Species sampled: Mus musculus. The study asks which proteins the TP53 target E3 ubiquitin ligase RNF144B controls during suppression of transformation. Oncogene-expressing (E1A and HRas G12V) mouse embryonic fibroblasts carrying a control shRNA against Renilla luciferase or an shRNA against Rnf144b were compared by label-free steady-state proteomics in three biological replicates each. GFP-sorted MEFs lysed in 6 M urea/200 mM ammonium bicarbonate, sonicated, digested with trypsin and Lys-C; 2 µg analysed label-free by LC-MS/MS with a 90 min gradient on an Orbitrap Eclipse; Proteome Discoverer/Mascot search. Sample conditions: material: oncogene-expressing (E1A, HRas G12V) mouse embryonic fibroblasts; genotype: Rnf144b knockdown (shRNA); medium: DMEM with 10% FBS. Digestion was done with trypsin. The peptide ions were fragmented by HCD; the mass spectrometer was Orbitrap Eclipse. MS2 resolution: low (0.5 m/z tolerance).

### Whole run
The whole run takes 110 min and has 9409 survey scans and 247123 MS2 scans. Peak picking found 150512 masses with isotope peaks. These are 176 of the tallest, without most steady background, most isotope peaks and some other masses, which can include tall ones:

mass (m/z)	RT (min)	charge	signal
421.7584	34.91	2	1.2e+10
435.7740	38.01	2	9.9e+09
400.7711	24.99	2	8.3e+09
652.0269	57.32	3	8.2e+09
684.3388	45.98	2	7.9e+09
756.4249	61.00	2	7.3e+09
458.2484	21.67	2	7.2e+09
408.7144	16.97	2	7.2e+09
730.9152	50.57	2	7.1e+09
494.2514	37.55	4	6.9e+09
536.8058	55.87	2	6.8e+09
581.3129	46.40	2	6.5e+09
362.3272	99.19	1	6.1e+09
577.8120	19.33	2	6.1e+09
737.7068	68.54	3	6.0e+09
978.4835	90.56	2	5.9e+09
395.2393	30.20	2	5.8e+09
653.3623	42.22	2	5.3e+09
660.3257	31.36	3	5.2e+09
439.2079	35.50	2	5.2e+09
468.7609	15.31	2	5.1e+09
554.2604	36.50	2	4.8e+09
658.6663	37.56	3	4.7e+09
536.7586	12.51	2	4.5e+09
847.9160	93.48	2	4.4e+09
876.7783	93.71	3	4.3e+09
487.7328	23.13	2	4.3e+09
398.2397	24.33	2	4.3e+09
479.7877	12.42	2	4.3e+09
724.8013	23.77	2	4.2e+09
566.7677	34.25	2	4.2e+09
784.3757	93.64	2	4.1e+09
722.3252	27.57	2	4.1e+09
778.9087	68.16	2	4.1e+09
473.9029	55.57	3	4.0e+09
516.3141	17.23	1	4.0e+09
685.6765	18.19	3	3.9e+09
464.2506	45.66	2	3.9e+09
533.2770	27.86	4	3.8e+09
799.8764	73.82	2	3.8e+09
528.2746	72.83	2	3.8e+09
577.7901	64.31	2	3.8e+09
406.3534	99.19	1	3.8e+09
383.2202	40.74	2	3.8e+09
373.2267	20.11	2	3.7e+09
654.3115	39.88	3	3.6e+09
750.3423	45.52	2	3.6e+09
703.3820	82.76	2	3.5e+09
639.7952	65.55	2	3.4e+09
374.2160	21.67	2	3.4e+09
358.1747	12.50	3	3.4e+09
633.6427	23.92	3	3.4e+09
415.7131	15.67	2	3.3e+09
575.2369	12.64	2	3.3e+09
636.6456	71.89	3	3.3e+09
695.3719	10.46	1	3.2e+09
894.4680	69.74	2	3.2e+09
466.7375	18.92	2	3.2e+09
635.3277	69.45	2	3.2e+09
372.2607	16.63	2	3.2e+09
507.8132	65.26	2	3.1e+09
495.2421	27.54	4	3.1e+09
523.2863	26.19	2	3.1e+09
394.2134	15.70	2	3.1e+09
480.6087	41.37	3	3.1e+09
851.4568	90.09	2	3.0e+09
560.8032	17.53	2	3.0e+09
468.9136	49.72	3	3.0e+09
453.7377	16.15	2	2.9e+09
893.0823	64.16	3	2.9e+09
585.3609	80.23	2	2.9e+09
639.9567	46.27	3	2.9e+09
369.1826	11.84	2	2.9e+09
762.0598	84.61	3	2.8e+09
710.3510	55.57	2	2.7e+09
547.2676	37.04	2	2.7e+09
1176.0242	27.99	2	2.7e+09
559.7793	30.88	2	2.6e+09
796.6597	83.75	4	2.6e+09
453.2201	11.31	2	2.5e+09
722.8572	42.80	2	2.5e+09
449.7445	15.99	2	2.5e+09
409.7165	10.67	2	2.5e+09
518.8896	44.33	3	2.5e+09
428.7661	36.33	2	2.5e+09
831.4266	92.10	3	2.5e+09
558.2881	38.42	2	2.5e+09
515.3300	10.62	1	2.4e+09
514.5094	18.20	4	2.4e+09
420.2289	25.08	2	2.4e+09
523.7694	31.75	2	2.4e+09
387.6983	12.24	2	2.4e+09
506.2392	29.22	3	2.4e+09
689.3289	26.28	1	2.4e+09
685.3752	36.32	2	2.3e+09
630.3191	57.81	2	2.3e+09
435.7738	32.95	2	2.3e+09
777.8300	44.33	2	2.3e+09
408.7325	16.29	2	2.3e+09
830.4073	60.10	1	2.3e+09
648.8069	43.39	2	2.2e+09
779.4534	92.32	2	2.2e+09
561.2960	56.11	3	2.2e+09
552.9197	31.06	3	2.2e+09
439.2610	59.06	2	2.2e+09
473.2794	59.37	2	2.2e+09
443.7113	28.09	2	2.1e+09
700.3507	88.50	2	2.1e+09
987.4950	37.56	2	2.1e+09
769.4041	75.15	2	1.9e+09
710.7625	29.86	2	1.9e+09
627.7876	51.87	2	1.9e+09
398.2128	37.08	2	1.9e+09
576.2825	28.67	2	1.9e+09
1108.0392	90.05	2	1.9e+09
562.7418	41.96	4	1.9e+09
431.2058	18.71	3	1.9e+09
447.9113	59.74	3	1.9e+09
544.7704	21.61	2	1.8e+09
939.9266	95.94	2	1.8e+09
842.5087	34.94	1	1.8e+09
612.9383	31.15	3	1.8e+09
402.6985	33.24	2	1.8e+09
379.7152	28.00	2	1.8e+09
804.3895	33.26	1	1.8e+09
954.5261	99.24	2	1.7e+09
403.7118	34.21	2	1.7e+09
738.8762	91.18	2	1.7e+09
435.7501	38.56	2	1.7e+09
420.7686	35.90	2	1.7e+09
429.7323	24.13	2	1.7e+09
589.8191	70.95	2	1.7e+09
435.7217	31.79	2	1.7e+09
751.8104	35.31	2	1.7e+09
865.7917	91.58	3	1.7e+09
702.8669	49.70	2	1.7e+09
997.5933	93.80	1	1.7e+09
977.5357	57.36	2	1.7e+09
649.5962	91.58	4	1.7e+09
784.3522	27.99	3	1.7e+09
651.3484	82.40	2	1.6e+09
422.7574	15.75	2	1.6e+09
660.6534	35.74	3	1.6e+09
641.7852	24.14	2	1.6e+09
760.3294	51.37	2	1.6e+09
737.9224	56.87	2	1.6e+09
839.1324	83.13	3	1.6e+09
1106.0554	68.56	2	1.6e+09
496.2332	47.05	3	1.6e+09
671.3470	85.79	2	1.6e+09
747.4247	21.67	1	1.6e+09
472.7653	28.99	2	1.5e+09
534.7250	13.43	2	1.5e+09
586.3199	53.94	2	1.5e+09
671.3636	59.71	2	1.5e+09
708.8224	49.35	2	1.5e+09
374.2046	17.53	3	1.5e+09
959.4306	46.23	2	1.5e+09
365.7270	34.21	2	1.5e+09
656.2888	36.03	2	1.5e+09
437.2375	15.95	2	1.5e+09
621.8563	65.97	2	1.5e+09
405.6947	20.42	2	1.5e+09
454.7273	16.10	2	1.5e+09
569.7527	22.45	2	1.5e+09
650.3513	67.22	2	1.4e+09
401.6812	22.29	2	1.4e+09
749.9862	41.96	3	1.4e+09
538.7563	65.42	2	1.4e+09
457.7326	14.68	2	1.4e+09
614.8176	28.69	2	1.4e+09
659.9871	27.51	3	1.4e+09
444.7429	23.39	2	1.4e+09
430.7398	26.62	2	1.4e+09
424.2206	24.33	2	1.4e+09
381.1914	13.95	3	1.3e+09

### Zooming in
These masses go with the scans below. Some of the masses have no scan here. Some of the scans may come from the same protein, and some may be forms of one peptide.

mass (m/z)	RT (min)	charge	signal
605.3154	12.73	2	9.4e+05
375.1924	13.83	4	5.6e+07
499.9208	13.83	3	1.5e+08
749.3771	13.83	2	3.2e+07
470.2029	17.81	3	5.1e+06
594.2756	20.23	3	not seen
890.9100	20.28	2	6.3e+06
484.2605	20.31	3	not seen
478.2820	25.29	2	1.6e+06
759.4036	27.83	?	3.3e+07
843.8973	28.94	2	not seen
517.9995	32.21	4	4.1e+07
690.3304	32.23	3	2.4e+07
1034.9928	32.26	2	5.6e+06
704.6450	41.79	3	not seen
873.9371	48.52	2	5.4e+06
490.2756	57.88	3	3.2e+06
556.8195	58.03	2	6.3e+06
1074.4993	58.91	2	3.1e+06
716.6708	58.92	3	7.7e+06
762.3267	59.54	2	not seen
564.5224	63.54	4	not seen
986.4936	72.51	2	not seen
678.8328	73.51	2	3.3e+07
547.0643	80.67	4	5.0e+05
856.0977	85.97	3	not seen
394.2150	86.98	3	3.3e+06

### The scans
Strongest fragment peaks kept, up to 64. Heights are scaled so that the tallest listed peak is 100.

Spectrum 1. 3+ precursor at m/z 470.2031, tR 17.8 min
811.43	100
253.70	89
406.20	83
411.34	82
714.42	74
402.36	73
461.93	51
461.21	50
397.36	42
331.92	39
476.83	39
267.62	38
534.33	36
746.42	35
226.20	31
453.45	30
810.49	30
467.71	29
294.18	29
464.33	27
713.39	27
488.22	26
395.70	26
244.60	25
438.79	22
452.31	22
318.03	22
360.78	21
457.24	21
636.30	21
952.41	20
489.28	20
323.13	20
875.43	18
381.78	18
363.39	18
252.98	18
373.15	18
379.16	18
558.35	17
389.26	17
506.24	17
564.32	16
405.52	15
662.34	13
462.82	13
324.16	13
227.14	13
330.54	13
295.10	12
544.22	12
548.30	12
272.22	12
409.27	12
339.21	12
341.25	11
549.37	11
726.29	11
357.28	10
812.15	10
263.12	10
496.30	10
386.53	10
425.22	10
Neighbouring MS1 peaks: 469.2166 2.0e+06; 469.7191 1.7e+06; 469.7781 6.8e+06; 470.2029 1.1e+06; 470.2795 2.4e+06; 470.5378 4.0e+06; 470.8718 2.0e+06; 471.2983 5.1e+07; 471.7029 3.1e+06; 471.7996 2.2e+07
Assigned peaks: 294.18 (y2 +FK) | 457.24 (y3 +Y) | 746.42 (y6 +GTM) | 875.43 (y7 +E) | 636.30 (y11²⁺) | 252.98 (b2 +HD) | 397.36 (b4 +GS) | 534.33 (b5 +H) | 267.62 (b5²⁺) | 360.78 (b7²⁺ +EG) | 411.34 (b8²⁺ +T) | 952.41 (b9 +M) | 476.83 (b9²⁺) | 558.35 (b10²⁺ +Y) | 379.16 (b4-H2O) | 402.36 (b8-H2O²⁺) | 464.33 (parent-H2O³⁺)
Top hit: HDGSHEGTMYFK, 99%

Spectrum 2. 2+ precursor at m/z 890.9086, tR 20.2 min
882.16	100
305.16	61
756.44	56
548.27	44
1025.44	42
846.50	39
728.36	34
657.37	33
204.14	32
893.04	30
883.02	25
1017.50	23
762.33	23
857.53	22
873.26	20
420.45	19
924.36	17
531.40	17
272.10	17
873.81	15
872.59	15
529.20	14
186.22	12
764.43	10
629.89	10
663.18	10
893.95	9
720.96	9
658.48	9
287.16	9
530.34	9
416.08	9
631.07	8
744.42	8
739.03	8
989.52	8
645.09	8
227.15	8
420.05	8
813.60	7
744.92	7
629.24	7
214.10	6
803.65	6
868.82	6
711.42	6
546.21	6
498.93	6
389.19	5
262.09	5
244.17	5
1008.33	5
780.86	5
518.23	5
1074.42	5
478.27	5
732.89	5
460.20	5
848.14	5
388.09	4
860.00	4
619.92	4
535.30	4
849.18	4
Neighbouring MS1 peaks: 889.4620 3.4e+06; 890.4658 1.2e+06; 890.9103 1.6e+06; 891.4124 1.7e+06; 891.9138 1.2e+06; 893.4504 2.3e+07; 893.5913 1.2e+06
Assigned peaks: 204.14 (y2 +GK) | 305.16 (y3 +T) | 548.27 (y5 +QD) | 663.18 (y6 +D) | 764.43 (y7 +T) | 924.36 (y8 +C(cam)) | 1025.44 (y9 +T) | 272.10 (b2 +RD) | 416.08 (b4 +GS) | 529.20 (b5 +L) | 657.37 (b6 +Q) | 756.44 (b7 +V) | 857.53 (b8 +T) | 1017.50 (b9 +C(cam)) | 739.03 (b13²⁺) | 186.22 (y2-H2O) | 287.16 (y3-H2O) | 1008.33 (y9-NH3) | 244.17 (a2) | 989.52 (a9) | 882.16 (parent-H2O²⁺) | 658.48 (b6 iso1)
Top hit: RDGSLQVTC(cam)TDQDTGK, 99%

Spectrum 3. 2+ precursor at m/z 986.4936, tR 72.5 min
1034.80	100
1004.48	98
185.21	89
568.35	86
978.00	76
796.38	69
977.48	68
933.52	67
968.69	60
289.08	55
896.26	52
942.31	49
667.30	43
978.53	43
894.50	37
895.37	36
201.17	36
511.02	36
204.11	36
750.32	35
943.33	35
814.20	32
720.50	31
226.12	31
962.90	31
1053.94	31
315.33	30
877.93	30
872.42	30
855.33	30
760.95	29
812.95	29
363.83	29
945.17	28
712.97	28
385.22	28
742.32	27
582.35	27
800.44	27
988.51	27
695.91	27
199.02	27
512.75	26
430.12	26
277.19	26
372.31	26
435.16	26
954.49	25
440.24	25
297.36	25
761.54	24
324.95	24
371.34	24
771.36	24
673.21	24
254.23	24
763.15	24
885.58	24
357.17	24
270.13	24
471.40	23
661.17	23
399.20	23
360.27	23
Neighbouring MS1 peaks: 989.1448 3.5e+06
Assigned peaks: 568.35 (y5) | 667.30 (y6 +V) | 796.38 (y7 +E) | 933.52 (y8 +H) | 1004.48 (y9 +A) | 894.50 (y17²⁺) | 185.21 (b2 +AI) | 742.32 (b8) | 855.33 (b9 +L) | 968.69 (b10 +L) | 289.08 (y2-H2O) | 977.48 (parent-H2O²⁺)
Top hit: AIC(cam)AGPTALLAHEVGFGC(cam)K, 99%

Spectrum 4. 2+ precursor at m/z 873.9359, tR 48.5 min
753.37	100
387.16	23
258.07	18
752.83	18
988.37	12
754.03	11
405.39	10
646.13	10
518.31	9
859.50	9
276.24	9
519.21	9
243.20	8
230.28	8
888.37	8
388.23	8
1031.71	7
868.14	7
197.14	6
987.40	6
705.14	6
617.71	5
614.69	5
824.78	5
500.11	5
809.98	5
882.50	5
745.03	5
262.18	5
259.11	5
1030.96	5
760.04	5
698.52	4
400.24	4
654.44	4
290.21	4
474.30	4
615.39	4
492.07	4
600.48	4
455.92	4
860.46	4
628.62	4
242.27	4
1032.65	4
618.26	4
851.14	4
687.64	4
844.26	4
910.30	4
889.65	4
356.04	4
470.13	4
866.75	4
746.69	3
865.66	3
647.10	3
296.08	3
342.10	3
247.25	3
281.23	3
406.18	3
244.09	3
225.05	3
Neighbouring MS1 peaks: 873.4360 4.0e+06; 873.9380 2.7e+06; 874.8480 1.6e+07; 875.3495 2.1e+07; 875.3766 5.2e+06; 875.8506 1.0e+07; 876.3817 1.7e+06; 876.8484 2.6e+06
Assigned peaks: 276.24 (y2 +EK) | 405.39 (y3 +E) | 518.31 (y4 +I) | 746.69 (y6 +EV) | 859.50 (y7 +L) | 1031.71 (y9 +GD) | 752.83 (y13²⁺) | 242.27 (b2 +KL) | 628.62 (b5 +PC(cam)E) | 698.52 (b6-NH3) | 387.16 (y3-H2O or b7²⁺) | 860.46 (y7 iso1) | 1032.65 (y9 iso1)
Top hit: KLPC(cam)ESGDLEVIEEK selected as M+1, 99%

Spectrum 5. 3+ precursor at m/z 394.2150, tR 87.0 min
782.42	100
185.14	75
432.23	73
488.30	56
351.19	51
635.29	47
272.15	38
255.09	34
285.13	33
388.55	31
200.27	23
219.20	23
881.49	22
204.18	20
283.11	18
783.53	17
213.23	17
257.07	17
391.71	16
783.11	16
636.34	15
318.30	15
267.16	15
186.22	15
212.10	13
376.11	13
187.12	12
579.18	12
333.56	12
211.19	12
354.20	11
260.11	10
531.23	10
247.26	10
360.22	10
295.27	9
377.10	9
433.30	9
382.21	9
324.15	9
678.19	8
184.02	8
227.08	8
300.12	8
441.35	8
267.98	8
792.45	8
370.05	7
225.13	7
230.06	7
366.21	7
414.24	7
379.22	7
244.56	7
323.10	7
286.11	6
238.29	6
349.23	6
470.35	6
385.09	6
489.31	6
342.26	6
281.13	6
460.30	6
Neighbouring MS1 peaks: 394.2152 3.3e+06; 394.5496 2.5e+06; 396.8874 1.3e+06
Assigned peaks: 204.18 (y2 +GK) | 351.19 (y3 +F) | 488.30 (y4 +H) | 244.56 (y4²⁺) | 635.29 (y5 +F) | 318.30 (y5²⁺) | 782.42 (y6 +F) | 391.71 (y6²⁺) | 881.49 (y7 +V) | 441.35 (y7²⁺) | 300.12 (b2 +WL) | 272.15 (a2) | 388.55 (parent-H2O³⁺) | 636.34 (y5 iso1)
Top hit: WLVFFHFGK, 99%

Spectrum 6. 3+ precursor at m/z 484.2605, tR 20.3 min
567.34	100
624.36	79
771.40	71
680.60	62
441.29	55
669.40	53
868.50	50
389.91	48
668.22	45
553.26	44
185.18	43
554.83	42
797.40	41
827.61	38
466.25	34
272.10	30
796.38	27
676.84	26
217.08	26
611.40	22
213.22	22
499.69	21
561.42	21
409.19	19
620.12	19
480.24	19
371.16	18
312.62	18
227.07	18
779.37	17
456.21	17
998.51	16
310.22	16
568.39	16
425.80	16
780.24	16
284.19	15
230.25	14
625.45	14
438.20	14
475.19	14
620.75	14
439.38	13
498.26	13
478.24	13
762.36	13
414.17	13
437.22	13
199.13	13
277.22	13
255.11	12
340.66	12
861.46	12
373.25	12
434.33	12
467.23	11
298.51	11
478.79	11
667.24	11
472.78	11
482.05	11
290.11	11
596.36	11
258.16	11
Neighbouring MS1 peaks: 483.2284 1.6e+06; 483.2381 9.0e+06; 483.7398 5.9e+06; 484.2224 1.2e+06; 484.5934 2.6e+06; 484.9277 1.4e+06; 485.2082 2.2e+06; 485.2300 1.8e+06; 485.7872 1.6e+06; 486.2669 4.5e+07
Assigned peaks: 272.10 (y2 +PR) | 409.19 (y3 +H) | 480.24 (y4 +A) | 567.34 (y5 +S) | 284.19 (y5²⁺) | 680.60 (y6 +L) | 340.66 (y6²⁺) | 827.61 (y7 +F) | 414.17 (y7²⁺) | 553.26 (b5) | 277.22 (b5²⁺) | 624.36 (b6 +A) | 312.62 (b6²⁺) | 771.40 (b7 +F) | 568.39 (y5 iso1) | 625.45 (b6 iso1)
Top hit: NRPNAAFLSAHPR, 99%

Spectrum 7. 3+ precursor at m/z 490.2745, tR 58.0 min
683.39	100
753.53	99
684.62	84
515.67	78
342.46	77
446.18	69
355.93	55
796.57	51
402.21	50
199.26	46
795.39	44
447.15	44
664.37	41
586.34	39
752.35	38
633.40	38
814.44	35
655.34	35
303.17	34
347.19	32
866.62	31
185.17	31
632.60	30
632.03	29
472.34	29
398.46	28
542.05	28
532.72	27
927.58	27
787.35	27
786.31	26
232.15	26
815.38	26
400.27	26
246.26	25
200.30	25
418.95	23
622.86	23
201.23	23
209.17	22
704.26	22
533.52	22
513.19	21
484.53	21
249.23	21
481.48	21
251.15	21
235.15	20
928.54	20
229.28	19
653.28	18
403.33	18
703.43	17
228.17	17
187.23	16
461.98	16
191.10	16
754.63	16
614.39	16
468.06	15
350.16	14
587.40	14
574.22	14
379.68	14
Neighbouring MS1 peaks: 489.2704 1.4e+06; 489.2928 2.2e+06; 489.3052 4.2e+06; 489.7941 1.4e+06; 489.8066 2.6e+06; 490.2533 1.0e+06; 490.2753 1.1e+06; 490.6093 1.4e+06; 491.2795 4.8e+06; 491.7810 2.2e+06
Assigned peaks: 303.17 (y2 +QR) | 402.21 (y3 +V) | 586.34 (y5 +AL) | 683.39 (y6 +P) | 342.46 (y6²⁺) | 814.44 (y7 +M) | 927.58 (y8 +L) | 532.72 (y9²⁺ +H) | 664.37 (y11²⁺ +YV) | 655.34 (b6) | 786.31 (b7 +M) | 484.53 (parent-H2O³⁺) | 403.33 (y3 iso1) | 587.40 (y5 iso1) | 928.54 (y8 iso1)
Top hit: AAYVHLMPALVQR, 99%

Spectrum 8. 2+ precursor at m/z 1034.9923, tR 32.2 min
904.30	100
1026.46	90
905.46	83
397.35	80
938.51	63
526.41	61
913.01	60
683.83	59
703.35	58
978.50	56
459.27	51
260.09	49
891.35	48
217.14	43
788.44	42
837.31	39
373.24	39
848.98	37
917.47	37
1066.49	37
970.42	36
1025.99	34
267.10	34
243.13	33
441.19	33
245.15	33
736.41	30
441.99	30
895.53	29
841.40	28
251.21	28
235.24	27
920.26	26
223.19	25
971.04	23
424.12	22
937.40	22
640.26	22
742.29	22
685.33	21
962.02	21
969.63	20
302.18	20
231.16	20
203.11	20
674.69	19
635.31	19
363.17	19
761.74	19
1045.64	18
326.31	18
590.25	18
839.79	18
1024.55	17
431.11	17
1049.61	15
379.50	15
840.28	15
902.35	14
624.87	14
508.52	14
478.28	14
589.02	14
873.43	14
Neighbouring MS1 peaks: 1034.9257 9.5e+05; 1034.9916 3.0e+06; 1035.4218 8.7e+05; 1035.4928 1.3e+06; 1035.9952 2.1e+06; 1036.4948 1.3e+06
Assigned peaks: 260.09 (y2 +LK) | 397.35 (y3 +H) | 526.41 (y4 +E) | 788.44 (y6 +YV) | 917.47 (y7 +E) | 1045.64 (y8 +Q) | 635.31 (y10²⁺ +HS) | 683.83 (y11²⁺ +P) | 848.98 (y14²⁺ +NTD) | 913.01 (y15²⁺ +Q) | 978.50 (y16²⁺ +M) | 245.15 (b2 +IM) | 373.24 (b3 +Q) | 703.35 (b6 +NTD) | 937.40 (b8 +PH) | 1024.55 (b9 +S) | 962.02 (b16²⁺) | 685.33 (b6-H2O) | 217.14 (a2) | 459.27 (a4) | 1025.99 (parent-H2O²⁺)
Top hit: IMQNTDPHSQEYVEHLK, 99%

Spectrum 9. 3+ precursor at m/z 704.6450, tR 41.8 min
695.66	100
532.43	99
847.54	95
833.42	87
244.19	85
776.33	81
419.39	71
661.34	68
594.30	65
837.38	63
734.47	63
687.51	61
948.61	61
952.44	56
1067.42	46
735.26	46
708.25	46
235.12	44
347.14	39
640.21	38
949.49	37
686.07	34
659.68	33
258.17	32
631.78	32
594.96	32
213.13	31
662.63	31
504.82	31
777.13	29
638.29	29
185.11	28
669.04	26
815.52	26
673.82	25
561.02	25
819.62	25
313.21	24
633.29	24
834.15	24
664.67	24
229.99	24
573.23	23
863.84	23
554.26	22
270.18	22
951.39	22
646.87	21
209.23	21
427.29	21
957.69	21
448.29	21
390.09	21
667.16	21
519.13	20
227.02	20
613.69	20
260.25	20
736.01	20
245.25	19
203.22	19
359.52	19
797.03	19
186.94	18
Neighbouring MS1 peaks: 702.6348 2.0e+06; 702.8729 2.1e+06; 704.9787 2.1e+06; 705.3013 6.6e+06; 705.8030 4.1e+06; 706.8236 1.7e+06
Assigned peaks: 260.25 (y2 +LK) | 347.14 (y3 +S) | 594.30 (y5 +SC(cam)) | 708.25 (y6 +N) | 837.38 (y7 +E) | 952.44 (y8 +D) | 1067.42 (y9 +D) | 640.21 (y11²⁺ +PD) | 669.04 (y12²⁺ +G) | 847.54 (y15²⁺ +LED) | 532.43 (b4) | 661.34 (b5 +E) | 776.33 (b6 +D) | 833.42 (b7 +G) | 638.29 (b11²⁺) | 419.39 (b3 or y7²⁺)
Top hit: RYVLEDGPDDDENSC(cam)SLK, 99%

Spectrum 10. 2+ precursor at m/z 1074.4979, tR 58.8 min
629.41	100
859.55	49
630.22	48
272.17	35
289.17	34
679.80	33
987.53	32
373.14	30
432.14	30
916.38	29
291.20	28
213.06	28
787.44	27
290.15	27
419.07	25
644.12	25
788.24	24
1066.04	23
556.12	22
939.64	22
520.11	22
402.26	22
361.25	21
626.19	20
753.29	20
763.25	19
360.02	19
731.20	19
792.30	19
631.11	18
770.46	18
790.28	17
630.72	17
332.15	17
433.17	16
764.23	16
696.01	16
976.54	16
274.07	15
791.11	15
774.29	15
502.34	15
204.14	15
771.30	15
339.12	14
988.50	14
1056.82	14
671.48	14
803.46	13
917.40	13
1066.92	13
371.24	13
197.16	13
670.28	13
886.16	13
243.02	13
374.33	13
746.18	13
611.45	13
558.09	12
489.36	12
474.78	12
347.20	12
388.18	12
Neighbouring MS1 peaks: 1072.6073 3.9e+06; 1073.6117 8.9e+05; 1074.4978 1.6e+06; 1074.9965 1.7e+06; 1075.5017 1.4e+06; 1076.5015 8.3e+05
Assigned peaks: 291.20 (y3 +GSK) | 629.41 (y6 +PIQ) | 787.44 (y8 +GT) | 916.38 (y9 +E) | 987.53 (y10 +A) | 679.80 (y14²⁺) | 272.17 (b3 +AAE) | 432.14 (b4 +C(cam)) | 644.12 (b6 +PD) | 402.26 (y4-NH3) | 770.46 (y8-NH3) | 626.19 (b6-H2O) | 763.25 (a7) | 630.22 (y6 iso1) | 917.40 (y9 iso1) | 988.50 (y10 iso1)
Top hit: AAEC(cam)PDFPVSSAEGTPIQGSK, 99%

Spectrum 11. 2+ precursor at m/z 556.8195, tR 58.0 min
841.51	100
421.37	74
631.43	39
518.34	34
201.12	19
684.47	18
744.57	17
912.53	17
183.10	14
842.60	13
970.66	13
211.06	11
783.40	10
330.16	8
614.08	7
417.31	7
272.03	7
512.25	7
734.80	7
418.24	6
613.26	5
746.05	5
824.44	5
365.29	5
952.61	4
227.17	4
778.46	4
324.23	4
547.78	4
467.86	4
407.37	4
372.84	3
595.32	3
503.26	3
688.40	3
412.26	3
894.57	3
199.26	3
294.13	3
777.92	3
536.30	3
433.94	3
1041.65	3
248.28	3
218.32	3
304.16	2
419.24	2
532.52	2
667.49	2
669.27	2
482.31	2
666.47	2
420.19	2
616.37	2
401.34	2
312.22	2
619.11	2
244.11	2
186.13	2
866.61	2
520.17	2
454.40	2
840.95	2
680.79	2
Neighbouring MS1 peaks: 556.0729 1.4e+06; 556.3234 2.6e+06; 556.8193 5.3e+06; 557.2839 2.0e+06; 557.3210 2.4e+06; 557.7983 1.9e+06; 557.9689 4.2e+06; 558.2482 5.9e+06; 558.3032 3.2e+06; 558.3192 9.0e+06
Assigned peaks: 304.16 (y2 +ER) | 417.31 (y3 +L) | 518.34 (y4 +T) | 631.43 (y5 +L) | 744.57 (y6 +L) | 841.51 (y7 +P) | 421.37 (y7²⁺) | 970.66 (y8 +E) | 1041.65 (y9 +A) | 272.03 (b3 +AAE) | 482.31 (b5 +PL) | 595.32 (b6 +L) | 952.61 (y8-H2O) | 244.11 (a3) | 842.60 (y7 iso1)
Top hit: AAEPLLTLER, 99%

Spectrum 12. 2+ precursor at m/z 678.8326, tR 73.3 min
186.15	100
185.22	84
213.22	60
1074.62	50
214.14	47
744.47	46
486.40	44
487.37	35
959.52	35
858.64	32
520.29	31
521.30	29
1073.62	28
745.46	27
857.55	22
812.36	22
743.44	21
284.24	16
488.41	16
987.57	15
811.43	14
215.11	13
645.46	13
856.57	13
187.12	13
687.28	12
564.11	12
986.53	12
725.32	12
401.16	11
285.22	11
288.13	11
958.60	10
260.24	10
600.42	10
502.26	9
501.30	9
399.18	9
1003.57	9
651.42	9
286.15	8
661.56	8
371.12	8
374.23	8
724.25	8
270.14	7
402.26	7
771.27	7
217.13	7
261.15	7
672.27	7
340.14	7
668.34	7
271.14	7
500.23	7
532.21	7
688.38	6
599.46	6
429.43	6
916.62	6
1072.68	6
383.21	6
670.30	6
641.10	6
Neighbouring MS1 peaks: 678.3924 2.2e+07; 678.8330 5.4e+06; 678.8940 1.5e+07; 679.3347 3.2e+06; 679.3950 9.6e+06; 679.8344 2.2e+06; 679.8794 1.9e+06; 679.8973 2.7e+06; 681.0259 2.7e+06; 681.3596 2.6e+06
Assigned peaks: 856.57 (y8) | 501.30 (b4) | 687.28 (b6 +GE) | 744.47 (b7 +G) | 260.24 (a2) | 288.13 (b2 or y2) | 401.16 (y3-H2O or b8²⁺) | 688.38 (b6 iso1) | 745.46 (b7 iso1)
Top hit: WTGRGEGGHMIR, 70% or NVGQFSGFPFEK, 5%

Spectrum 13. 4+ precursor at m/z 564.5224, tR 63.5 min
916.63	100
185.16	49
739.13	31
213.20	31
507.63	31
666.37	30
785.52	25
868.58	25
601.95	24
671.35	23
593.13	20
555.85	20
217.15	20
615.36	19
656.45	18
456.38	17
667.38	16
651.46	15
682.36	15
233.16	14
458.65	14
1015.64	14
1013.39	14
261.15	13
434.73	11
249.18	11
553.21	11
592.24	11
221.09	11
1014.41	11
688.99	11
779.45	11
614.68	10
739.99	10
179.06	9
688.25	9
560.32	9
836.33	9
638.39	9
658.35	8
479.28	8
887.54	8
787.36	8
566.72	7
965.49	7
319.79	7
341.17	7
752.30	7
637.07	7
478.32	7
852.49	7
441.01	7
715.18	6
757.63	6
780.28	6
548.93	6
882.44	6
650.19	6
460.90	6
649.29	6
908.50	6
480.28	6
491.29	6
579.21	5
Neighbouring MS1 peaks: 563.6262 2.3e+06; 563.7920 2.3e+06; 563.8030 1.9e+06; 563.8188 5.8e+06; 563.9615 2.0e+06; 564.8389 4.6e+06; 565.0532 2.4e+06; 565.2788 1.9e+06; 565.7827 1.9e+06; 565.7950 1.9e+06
Assigned peaks: 579.21 (y5) | 650.19 (y6 +A) | 787.36 (y7 +H) | 916.63 (y8 +E) | 1013.39 (y9 +P) | 507.63 (y9²⁺) | 614.68 (y11²⁺ +TN) | 688.25 (y12²⁺ +F) | 739.13 (y13²⁺ +T) | 666.37 (b6) | 779.45 (b7 +I) | 441.01 (b8²⁺ +T) | 882.44 (b16²⁺) | 649.29 (b6-NH3) | 491.29 (a5) | 638.39 (a6) | 852.49 (a8) | 560.32 (parent-H2O⁴⁺) | 667.38 (b6 iso1) | 780.28 (b7 iso1) | 1014.41 (y9 iso1)
Top hit: SR(me)GFGFITFTNPEHASDAMR, 80%

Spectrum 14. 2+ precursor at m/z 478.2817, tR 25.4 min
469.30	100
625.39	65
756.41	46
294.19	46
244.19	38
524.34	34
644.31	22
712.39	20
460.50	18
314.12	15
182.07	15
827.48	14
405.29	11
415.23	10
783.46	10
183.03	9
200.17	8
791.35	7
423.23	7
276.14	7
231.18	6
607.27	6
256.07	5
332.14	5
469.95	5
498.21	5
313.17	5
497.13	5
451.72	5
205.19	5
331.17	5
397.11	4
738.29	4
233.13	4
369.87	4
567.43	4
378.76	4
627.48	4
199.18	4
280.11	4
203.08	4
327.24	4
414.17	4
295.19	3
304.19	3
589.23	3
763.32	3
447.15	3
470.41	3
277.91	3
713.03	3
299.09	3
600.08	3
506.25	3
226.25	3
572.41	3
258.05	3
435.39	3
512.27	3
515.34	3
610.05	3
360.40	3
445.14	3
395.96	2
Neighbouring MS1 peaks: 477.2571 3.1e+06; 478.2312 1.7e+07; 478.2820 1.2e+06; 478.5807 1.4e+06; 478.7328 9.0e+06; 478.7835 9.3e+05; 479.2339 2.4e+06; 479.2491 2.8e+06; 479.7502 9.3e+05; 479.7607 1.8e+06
Assigned peaks: 244.19 (y2 +PK) | 331.17 (y3 +S) | 625.39 (b6) | 712.39 (b7 +S) | 405.29 (b8²⁺ +P) | 314.12 (y3-NH3) | 469.30 (parent-H2O²⁺)
Top hit: SPKSPKSPK, 30%

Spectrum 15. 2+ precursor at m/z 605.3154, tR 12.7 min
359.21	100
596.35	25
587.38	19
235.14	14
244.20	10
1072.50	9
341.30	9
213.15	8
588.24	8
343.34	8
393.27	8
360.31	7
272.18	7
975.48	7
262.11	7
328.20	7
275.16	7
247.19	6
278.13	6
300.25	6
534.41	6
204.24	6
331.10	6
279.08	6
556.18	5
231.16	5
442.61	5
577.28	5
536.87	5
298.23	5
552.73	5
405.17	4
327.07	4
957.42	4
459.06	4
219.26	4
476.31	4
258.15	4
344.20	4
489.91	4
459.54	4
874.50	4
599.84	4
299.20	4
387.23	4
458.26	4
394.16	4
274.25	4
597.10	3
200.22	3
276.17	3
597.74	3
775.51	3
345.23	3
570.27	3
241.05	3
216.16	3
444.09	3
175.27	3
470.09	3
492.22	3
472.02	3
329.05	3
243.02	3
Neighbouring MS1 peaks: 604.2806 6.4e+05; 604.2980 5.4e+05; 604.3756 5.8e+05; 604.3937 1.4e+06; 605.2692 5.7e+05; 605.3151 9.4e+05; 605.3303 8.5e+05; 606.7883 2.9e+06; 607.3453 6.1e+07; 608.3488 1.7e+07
Assigned peaks: 204.24 (y2 +GK) | 534.41 (y5 +NTD) | 775.51 (y7 +LQ) | 975.48 (y9 +TV) | 1072.50 (y10 +P) | 235.14 (b2 +HP) | 957.42 (y9-H2O) | 596.35 (parent-H2O²⁺)
Top hit: HPTVLQNTDGK, 99%

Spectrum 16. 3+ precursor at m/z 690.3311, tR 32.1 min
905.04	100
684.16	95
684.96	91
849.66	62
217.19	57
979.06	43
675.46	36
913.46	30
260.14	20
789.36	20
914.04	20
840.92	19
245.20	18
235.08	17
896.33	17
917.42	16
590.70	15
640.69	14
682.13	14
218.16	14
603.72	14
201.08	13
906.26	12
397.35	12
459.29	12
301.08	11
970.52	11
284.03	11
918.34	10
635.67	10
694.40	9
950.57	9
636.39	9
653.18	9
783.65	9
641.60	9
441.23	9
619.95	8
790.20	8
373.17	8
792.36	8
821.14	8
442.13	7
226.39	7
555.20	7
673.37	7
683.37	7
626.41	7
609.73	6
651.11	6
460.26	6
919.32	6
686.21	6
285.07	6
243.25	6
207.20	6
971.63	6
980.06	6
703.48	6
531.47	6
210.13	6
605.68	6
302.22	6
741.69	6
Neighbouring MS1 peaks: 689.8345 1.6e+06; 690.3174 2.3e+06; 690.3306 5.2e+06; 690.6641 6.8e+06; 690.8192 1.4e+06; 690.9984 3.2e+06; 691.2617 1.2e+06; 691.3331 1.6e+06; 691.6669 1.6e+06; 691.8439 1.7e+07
Same neutral mass as scan 8, at another charge and at about the same time. Shared peaks include scan 8's b2, b3, b6, y2, y3, y7, y10²⁺ and y11²⁺.
Assigned peaks: 260.14 (y2 +LK) | 397.35 (y3 +H) | 917.42 (y7) | 635.67 (y10²⁺ +HSQ) | 684.16 (y11²⁺ +P) | 741.69 (y12²⁺ +D) | 245.20 (b2 +IM) | 373.17 (b3 +Q) | 703.48 (b6 +NTD) | 243.25 (y2-NH3) | 626.41 (y10-H2O²⁺) | 217.19 (a2) | 459.29 (y7²⁺ or a4) | 918.34 (y7 iso1)
Top hit: IMQNTDPHSQEYVEHLK, 99%

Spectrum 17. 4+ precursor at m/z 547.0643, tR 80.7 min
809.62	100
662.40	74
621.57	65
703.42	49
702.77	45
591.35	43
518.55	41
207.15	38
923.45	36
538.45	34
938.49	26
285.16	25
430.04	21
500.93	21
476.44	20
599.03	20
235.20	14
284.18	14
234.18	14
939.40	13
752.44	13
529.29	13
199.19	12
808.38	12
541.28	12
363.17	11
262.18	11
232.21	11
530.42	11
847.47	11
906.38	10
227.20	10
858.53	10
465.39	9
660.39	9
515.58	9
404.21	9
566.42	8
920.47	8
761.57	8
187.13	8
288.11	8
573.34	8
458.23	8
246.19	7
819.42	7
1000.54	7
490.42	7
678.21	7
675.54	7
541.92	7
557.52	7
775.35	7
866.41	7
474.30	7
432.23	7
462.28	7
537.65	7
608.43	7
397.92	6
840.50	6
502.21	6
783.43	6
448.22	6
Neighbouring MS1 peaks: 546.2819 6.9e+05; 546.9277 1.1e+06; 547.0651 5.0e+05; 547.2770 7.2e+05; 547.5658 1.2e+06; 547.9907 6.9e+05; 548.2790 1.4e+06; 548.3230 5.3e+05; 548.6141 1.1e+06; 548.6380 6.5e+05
Assigned peaks: 288.11 (y2 +IR) | 474.30 (y4 +VS) | 660.39 (y6 +DA) | 761.57 (y7 +T) | 858.53 (y8 +P) | 430.04 (y8²⁺) | 227.20 (b2 +LL) | 465.39 (b8²⁺) | 1000.54 (b9 +A) | 500.93 (b9²⁺) | 557.52 (b10²⁺ +L) | 906.38 (b17²⁺) | 840.50 (y8-H2O) | 599.03 (b11-H2O²⁺) | 847.47 (b16-H2O²⁺) | 199.19 (a2)
Top hit: LLHHLSDLALTLPTDAVSIR, 99%

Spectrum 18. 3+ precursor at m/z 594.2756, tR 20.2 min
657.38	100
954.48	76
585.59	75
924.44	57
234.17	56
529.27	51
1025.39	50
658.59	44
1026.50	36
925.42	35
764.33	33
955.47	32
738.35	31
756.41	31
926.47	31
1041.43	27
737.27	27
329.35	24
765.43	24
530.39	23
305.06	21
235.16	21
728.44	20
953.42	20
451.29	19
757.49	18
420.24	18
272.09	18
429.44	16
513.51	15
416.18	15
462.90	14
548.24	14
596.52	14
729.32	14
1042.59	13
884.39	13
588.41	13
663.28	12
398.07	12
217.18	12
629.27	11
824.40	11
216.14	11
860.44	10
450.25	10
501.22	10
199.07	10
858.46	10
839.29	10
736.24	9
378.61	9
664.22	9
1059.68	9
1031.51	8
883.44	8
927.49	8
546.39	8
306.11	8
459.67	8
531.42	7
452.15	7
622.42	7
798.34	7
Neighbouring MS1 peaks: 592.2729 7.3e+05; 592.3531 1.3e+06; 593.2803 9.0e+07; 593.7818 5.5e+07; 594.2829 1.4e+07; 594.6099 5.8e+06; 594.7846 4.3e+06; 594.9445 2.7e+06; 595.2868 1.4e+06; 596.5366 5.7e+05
The same neutral mass as scan 2, in a different charge state and at about the same time. Recurring here: scan 2's b6, b7, y3, y5, y6, y7, y8 and y9.
Assigned peaks: 305.06 (y3 +TGK) | 420.24 (y4 +D) | 548.24 (y5 +Q) | 663.28 (y6 +D) | 764.33 (y7 +T) | 924.44 (y8 +C(cam)) | 462.90 (y8²⁺) | 1025.39 (y9 +T) | 513.51 (y9²⁺) | 272.09 (b2 +RD) | 416.18 (b4 +GS) | 529.27 (b5 +L) | 657.38 (b6 +Q) | 329.35 (b6²⁺) | 756.41 (b7 +V) | 378.61 (b7²⁺) | 429.44 (b8²⁺ +T) | 738.35 (b7-H2O) | 728.44 (a7) | 588.41 (parent-H2O³⁺) | 530.39 (b5 iso1) | 757.49 (b7 iso1) | 925.42 (y8 iso1) | 1026.50 (y9 iso1)
Top hit: RDGSLQVTC(cam)TDQDTGK, 99%

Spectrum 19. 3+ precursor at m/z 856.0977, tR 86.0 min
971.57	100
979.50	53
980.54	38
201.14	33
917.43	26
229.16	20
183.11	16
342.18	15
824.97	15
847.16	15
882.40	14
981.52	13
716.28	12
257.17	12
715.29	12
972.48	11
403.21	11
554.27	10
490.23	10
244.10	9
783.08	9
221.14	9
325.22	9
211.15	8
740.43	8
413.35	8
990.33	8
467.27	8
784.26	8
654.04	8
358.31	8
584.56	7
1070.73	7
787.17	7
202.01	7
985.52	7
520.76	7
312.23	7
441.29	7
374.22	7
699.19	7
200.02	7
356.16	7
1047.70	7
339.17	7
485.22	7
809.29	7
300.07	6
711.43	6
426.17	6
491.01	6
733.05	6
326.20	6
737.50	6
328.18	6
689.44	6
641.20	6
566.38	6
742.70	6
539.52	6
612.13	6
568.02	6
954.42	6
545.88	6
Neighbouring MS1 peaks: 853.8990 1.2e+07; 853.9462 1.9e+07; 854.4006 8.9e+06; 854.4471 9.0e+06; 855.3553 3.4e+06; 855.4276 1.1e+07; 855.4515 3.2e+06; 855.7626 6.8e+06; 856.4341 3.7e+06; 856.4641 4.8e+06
Assigned peaks: 244.10 (y4²⁺) | 711.43 (y6 +SH) | 1070.73 (y9 +MDL) | 985.52 (y18²⁺) | 200.02 (b2 +AQ) | 971.57 (b19²⁺) | 183.11 (b2-NH3)
Top hit: AQATPQSVPTSRGQSMDLSHRPSK, 55%

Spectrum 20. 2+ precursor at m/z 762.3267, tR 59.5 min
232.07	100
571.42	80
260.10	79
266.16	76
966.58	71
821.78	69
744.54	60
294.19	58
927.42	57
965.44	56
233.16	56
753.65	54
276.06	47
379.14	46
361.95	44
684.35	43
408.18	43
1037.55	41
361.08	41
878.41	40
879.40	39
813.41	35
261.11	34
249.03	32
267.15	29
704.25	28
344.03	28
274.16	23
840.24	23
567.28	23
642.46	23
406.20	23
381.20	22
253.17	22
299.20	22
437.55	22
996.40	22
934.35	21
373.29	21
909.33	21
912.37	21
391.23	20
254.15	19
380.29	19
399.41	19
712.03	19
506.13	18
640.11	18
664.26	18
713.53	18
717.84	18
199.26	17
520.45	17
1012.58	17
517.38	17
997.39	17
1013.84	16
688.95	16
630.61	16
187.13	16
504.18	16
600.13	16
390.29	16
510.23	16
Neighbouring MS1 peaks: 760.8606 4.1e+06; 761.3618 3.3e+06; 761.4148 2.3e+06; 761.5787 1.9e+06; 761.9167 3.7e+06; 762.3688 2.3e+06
Assigned peaks: 294.19 (y2 +FK) | 408.18 (y3 +N) | 571.42 (y4 +Y) | 684.35 (y5 +I) | 813.41 (y6 +E) | 927.42 (y7 +N) | 274.16 (b3 +SAD) | 840.24 (b7) | 276.06 (y2-H2O) | 390.29 (y3-H2O) | 391.23 (y3-NH3) | 406.20 (a4) | 753.65 (parent-H2O²⁺)
Top hit: SADC(cam)YNEIYNFK, 95%

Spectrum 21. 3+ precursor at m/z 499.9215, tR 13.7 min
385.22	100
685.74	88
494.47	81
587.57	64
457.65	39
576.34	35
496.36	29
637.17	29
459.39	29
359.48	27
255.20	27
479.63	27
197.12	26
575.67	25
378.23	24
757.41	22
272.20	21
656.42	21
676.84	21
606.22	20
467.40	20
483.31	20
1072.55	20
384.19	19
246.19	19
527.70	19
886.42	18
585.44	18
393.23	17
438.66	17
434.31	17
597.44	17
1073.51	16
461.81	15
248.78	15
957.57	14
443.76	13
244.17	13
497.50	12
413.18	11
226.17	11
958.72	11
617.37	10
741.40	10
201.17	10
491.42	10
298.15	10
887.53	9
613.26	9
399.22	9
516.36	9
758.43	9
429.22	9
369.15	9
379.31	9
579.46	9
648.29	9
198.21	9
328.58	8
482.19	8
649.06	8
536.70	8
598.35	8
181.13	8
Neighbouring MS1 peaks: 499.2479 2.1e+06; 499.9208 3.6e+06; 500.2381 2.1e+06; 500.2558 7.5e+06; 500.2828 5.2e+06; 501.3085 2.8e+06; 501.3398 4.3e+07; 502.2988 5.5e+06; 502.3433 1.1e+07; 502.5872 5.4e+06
Assigned peaks: 246.19 (y2 +AR) | 496.36 (y4 +HL) | 656.42 (y5 +C(cam)) | 1072.55 (y9) | 587.57 (y10²⁺ +T) | 637.17 (y11²⁺ +V) | 685.74 (y12²⁺ +P) | 457.65 (y12³⁺) | 226.17 (b2 +KP) | 378.23 (b7²⁺) | 248.78 (y4²⁺ or y6³⁺) | 497.50 (y4 iso1) | 1073.51 (y9 iso1)
Top hit: KPVTEAQ(deam)SC(cam)HLAR, 95%

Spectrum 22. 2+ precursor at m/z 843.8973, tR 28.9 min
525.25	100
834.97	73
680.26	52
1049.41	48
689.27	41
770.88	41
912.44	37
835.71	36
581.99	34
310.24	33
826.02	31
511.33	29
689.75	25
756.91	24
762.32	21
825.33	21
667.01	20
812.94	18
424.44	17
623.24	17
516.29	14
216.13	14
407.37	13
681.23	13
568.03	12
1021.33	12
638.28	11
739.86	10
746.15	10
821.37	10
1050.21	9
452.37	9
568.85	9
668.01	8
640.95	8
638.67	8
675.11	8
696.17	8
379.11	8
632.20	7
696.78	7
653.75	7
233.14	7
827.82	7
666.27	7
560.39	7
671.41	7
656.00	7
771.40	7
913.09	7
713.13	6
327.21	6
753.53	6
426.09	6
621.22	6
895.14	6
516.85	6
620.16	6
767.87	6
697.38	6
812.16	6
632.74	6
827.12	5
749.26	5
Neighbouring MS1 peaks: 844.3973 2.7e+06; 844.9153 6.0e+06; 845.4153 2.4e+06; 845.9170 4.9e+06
Assigned peaks: 310.24 (y2 +YK) | 525.25 (y4 +TN) | 638.28 (y5 +I) | 825.33 (b6) | 912.44 (b7 +S) | 1049.41 (b8 +H) | 581.99 (b9²⁺ +I) | 689.27 (b11²⁺ +TN) | 770.88 (b12²⁺ +Y) | 834.97 (parent-H2O²⁺) | 835.71 (parent-NH3²⁺)
Top hit: YNRDFESHITNYK, 99%

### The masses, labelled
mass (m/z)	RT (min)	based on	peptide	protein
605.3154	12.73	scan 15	HPTVLQNTDGK	Inhca
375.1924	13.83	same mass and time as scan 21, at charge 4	KPVTEAQ(deam)SC(cam)HLAR	Inhca
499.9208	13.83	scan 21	KPVTEAQ(deam)SC(cam)HLAR	Inhca
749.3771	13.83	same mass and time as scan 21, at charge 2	KPVTEAQ(deam)SC(cam)HLAR	Inhca
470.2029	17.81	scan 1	HDGSHEGTMYFK	Tbce
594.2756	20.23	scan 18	RDGSLQVTC(cam)TDQDTGK	Hspa14
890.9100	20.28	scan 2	RDGSLQVTC(cam)TDQDTGK	Hspa14
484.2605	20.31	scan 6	NRPNAAFLSAHPR	Tbce
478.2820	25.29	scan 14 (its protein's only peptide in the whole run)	SPKSPKSPK (only a guess)	Taf3, if the peptide is right (rests on one peptide)
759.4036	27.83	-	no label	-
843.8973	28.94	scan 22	YNRDFESHITNYK	Eif3c
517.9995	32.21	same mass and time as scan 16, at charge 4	IMQNTDPHSQEYVEHLK	Eif3c
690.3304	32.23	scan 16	IMQNTDPHSQEYVEHLK	Eif3c
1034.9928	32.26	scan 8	IMQNTDPHSQEYVEHLK	Eif3c
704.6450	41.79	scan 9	RYVLEDGPDDDENSC(cam)SLK	Tbce
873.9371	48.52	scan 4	KLPC(cam)ESGDLEVIEEK selected as M+1	Nemf
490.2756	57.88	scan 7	AAYVHLMPALVQR	Timm10b
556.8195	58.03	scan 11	AAEPLLTLER	Nemf
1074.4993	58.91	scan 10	AAEC(cam)PDFPVSSAEGTPIQGSK	Dst
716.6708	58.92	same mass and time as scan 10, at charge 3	AAEC(cam)PDFPVSSAEGTPIQGSK	Dst
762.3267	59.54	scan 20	SADC(cam)YNEIYNFK	Tmem87a
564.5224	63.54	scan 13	SR(me)GFGFITFTNPEHASDAMR (uncertain)	Rbm3, if the peptide is right
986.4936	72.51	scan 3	AIC(cam)AGPTALLAHEVGFGC(cam)K	Park7
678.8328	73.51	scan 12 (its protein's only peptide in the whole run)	WTGRGEGGHMIR (uncertain)	Uncharacterized protein (Q8C4R4), if the peptide is right (rests on one peptide)
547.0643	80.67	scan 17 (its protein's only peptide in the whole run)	LLHHLSDLALTLPTDAVSIR	Mettl3 (rests on one peptide)
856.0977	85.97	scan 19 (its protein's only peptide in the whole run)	AQATPQSVPTSRGQSMDLSHRPSK (uncertain)	Ccdc166, if the peptide is right (rests on one peptide)
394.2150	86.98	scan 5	WLVFFHFGK	Dnajc10

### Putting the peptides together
- Scans 1, 6 and 9: 3 peptides of Tubulin-specific chaperone E (Tbce, Q8CIV8). These scans cover residues 49-60, 88-105 and 402-414 of its 524 residues.
- Scans 4 and 11: 2 peptides of Ribosome quality control complex subunit NEMF (Nemf, Q8CCP0). These scans cover residues 160-169 and 817-831 of its 1064 residues.
- Scans 8, 16 and 22: 2 peptides of Eukaryotic translation initiation factor 3 subunit C (Eif3c, Q8R1B4). These scans cover residues 148-160 and 456-472 of its 911 residues.
- Scans 15 and 21: 2 peptides of Inhibitor of carbonic anhydrase (Inhca, Q9DBD0). These scans cover residues 557-567 and 591-603 of its 700 residues.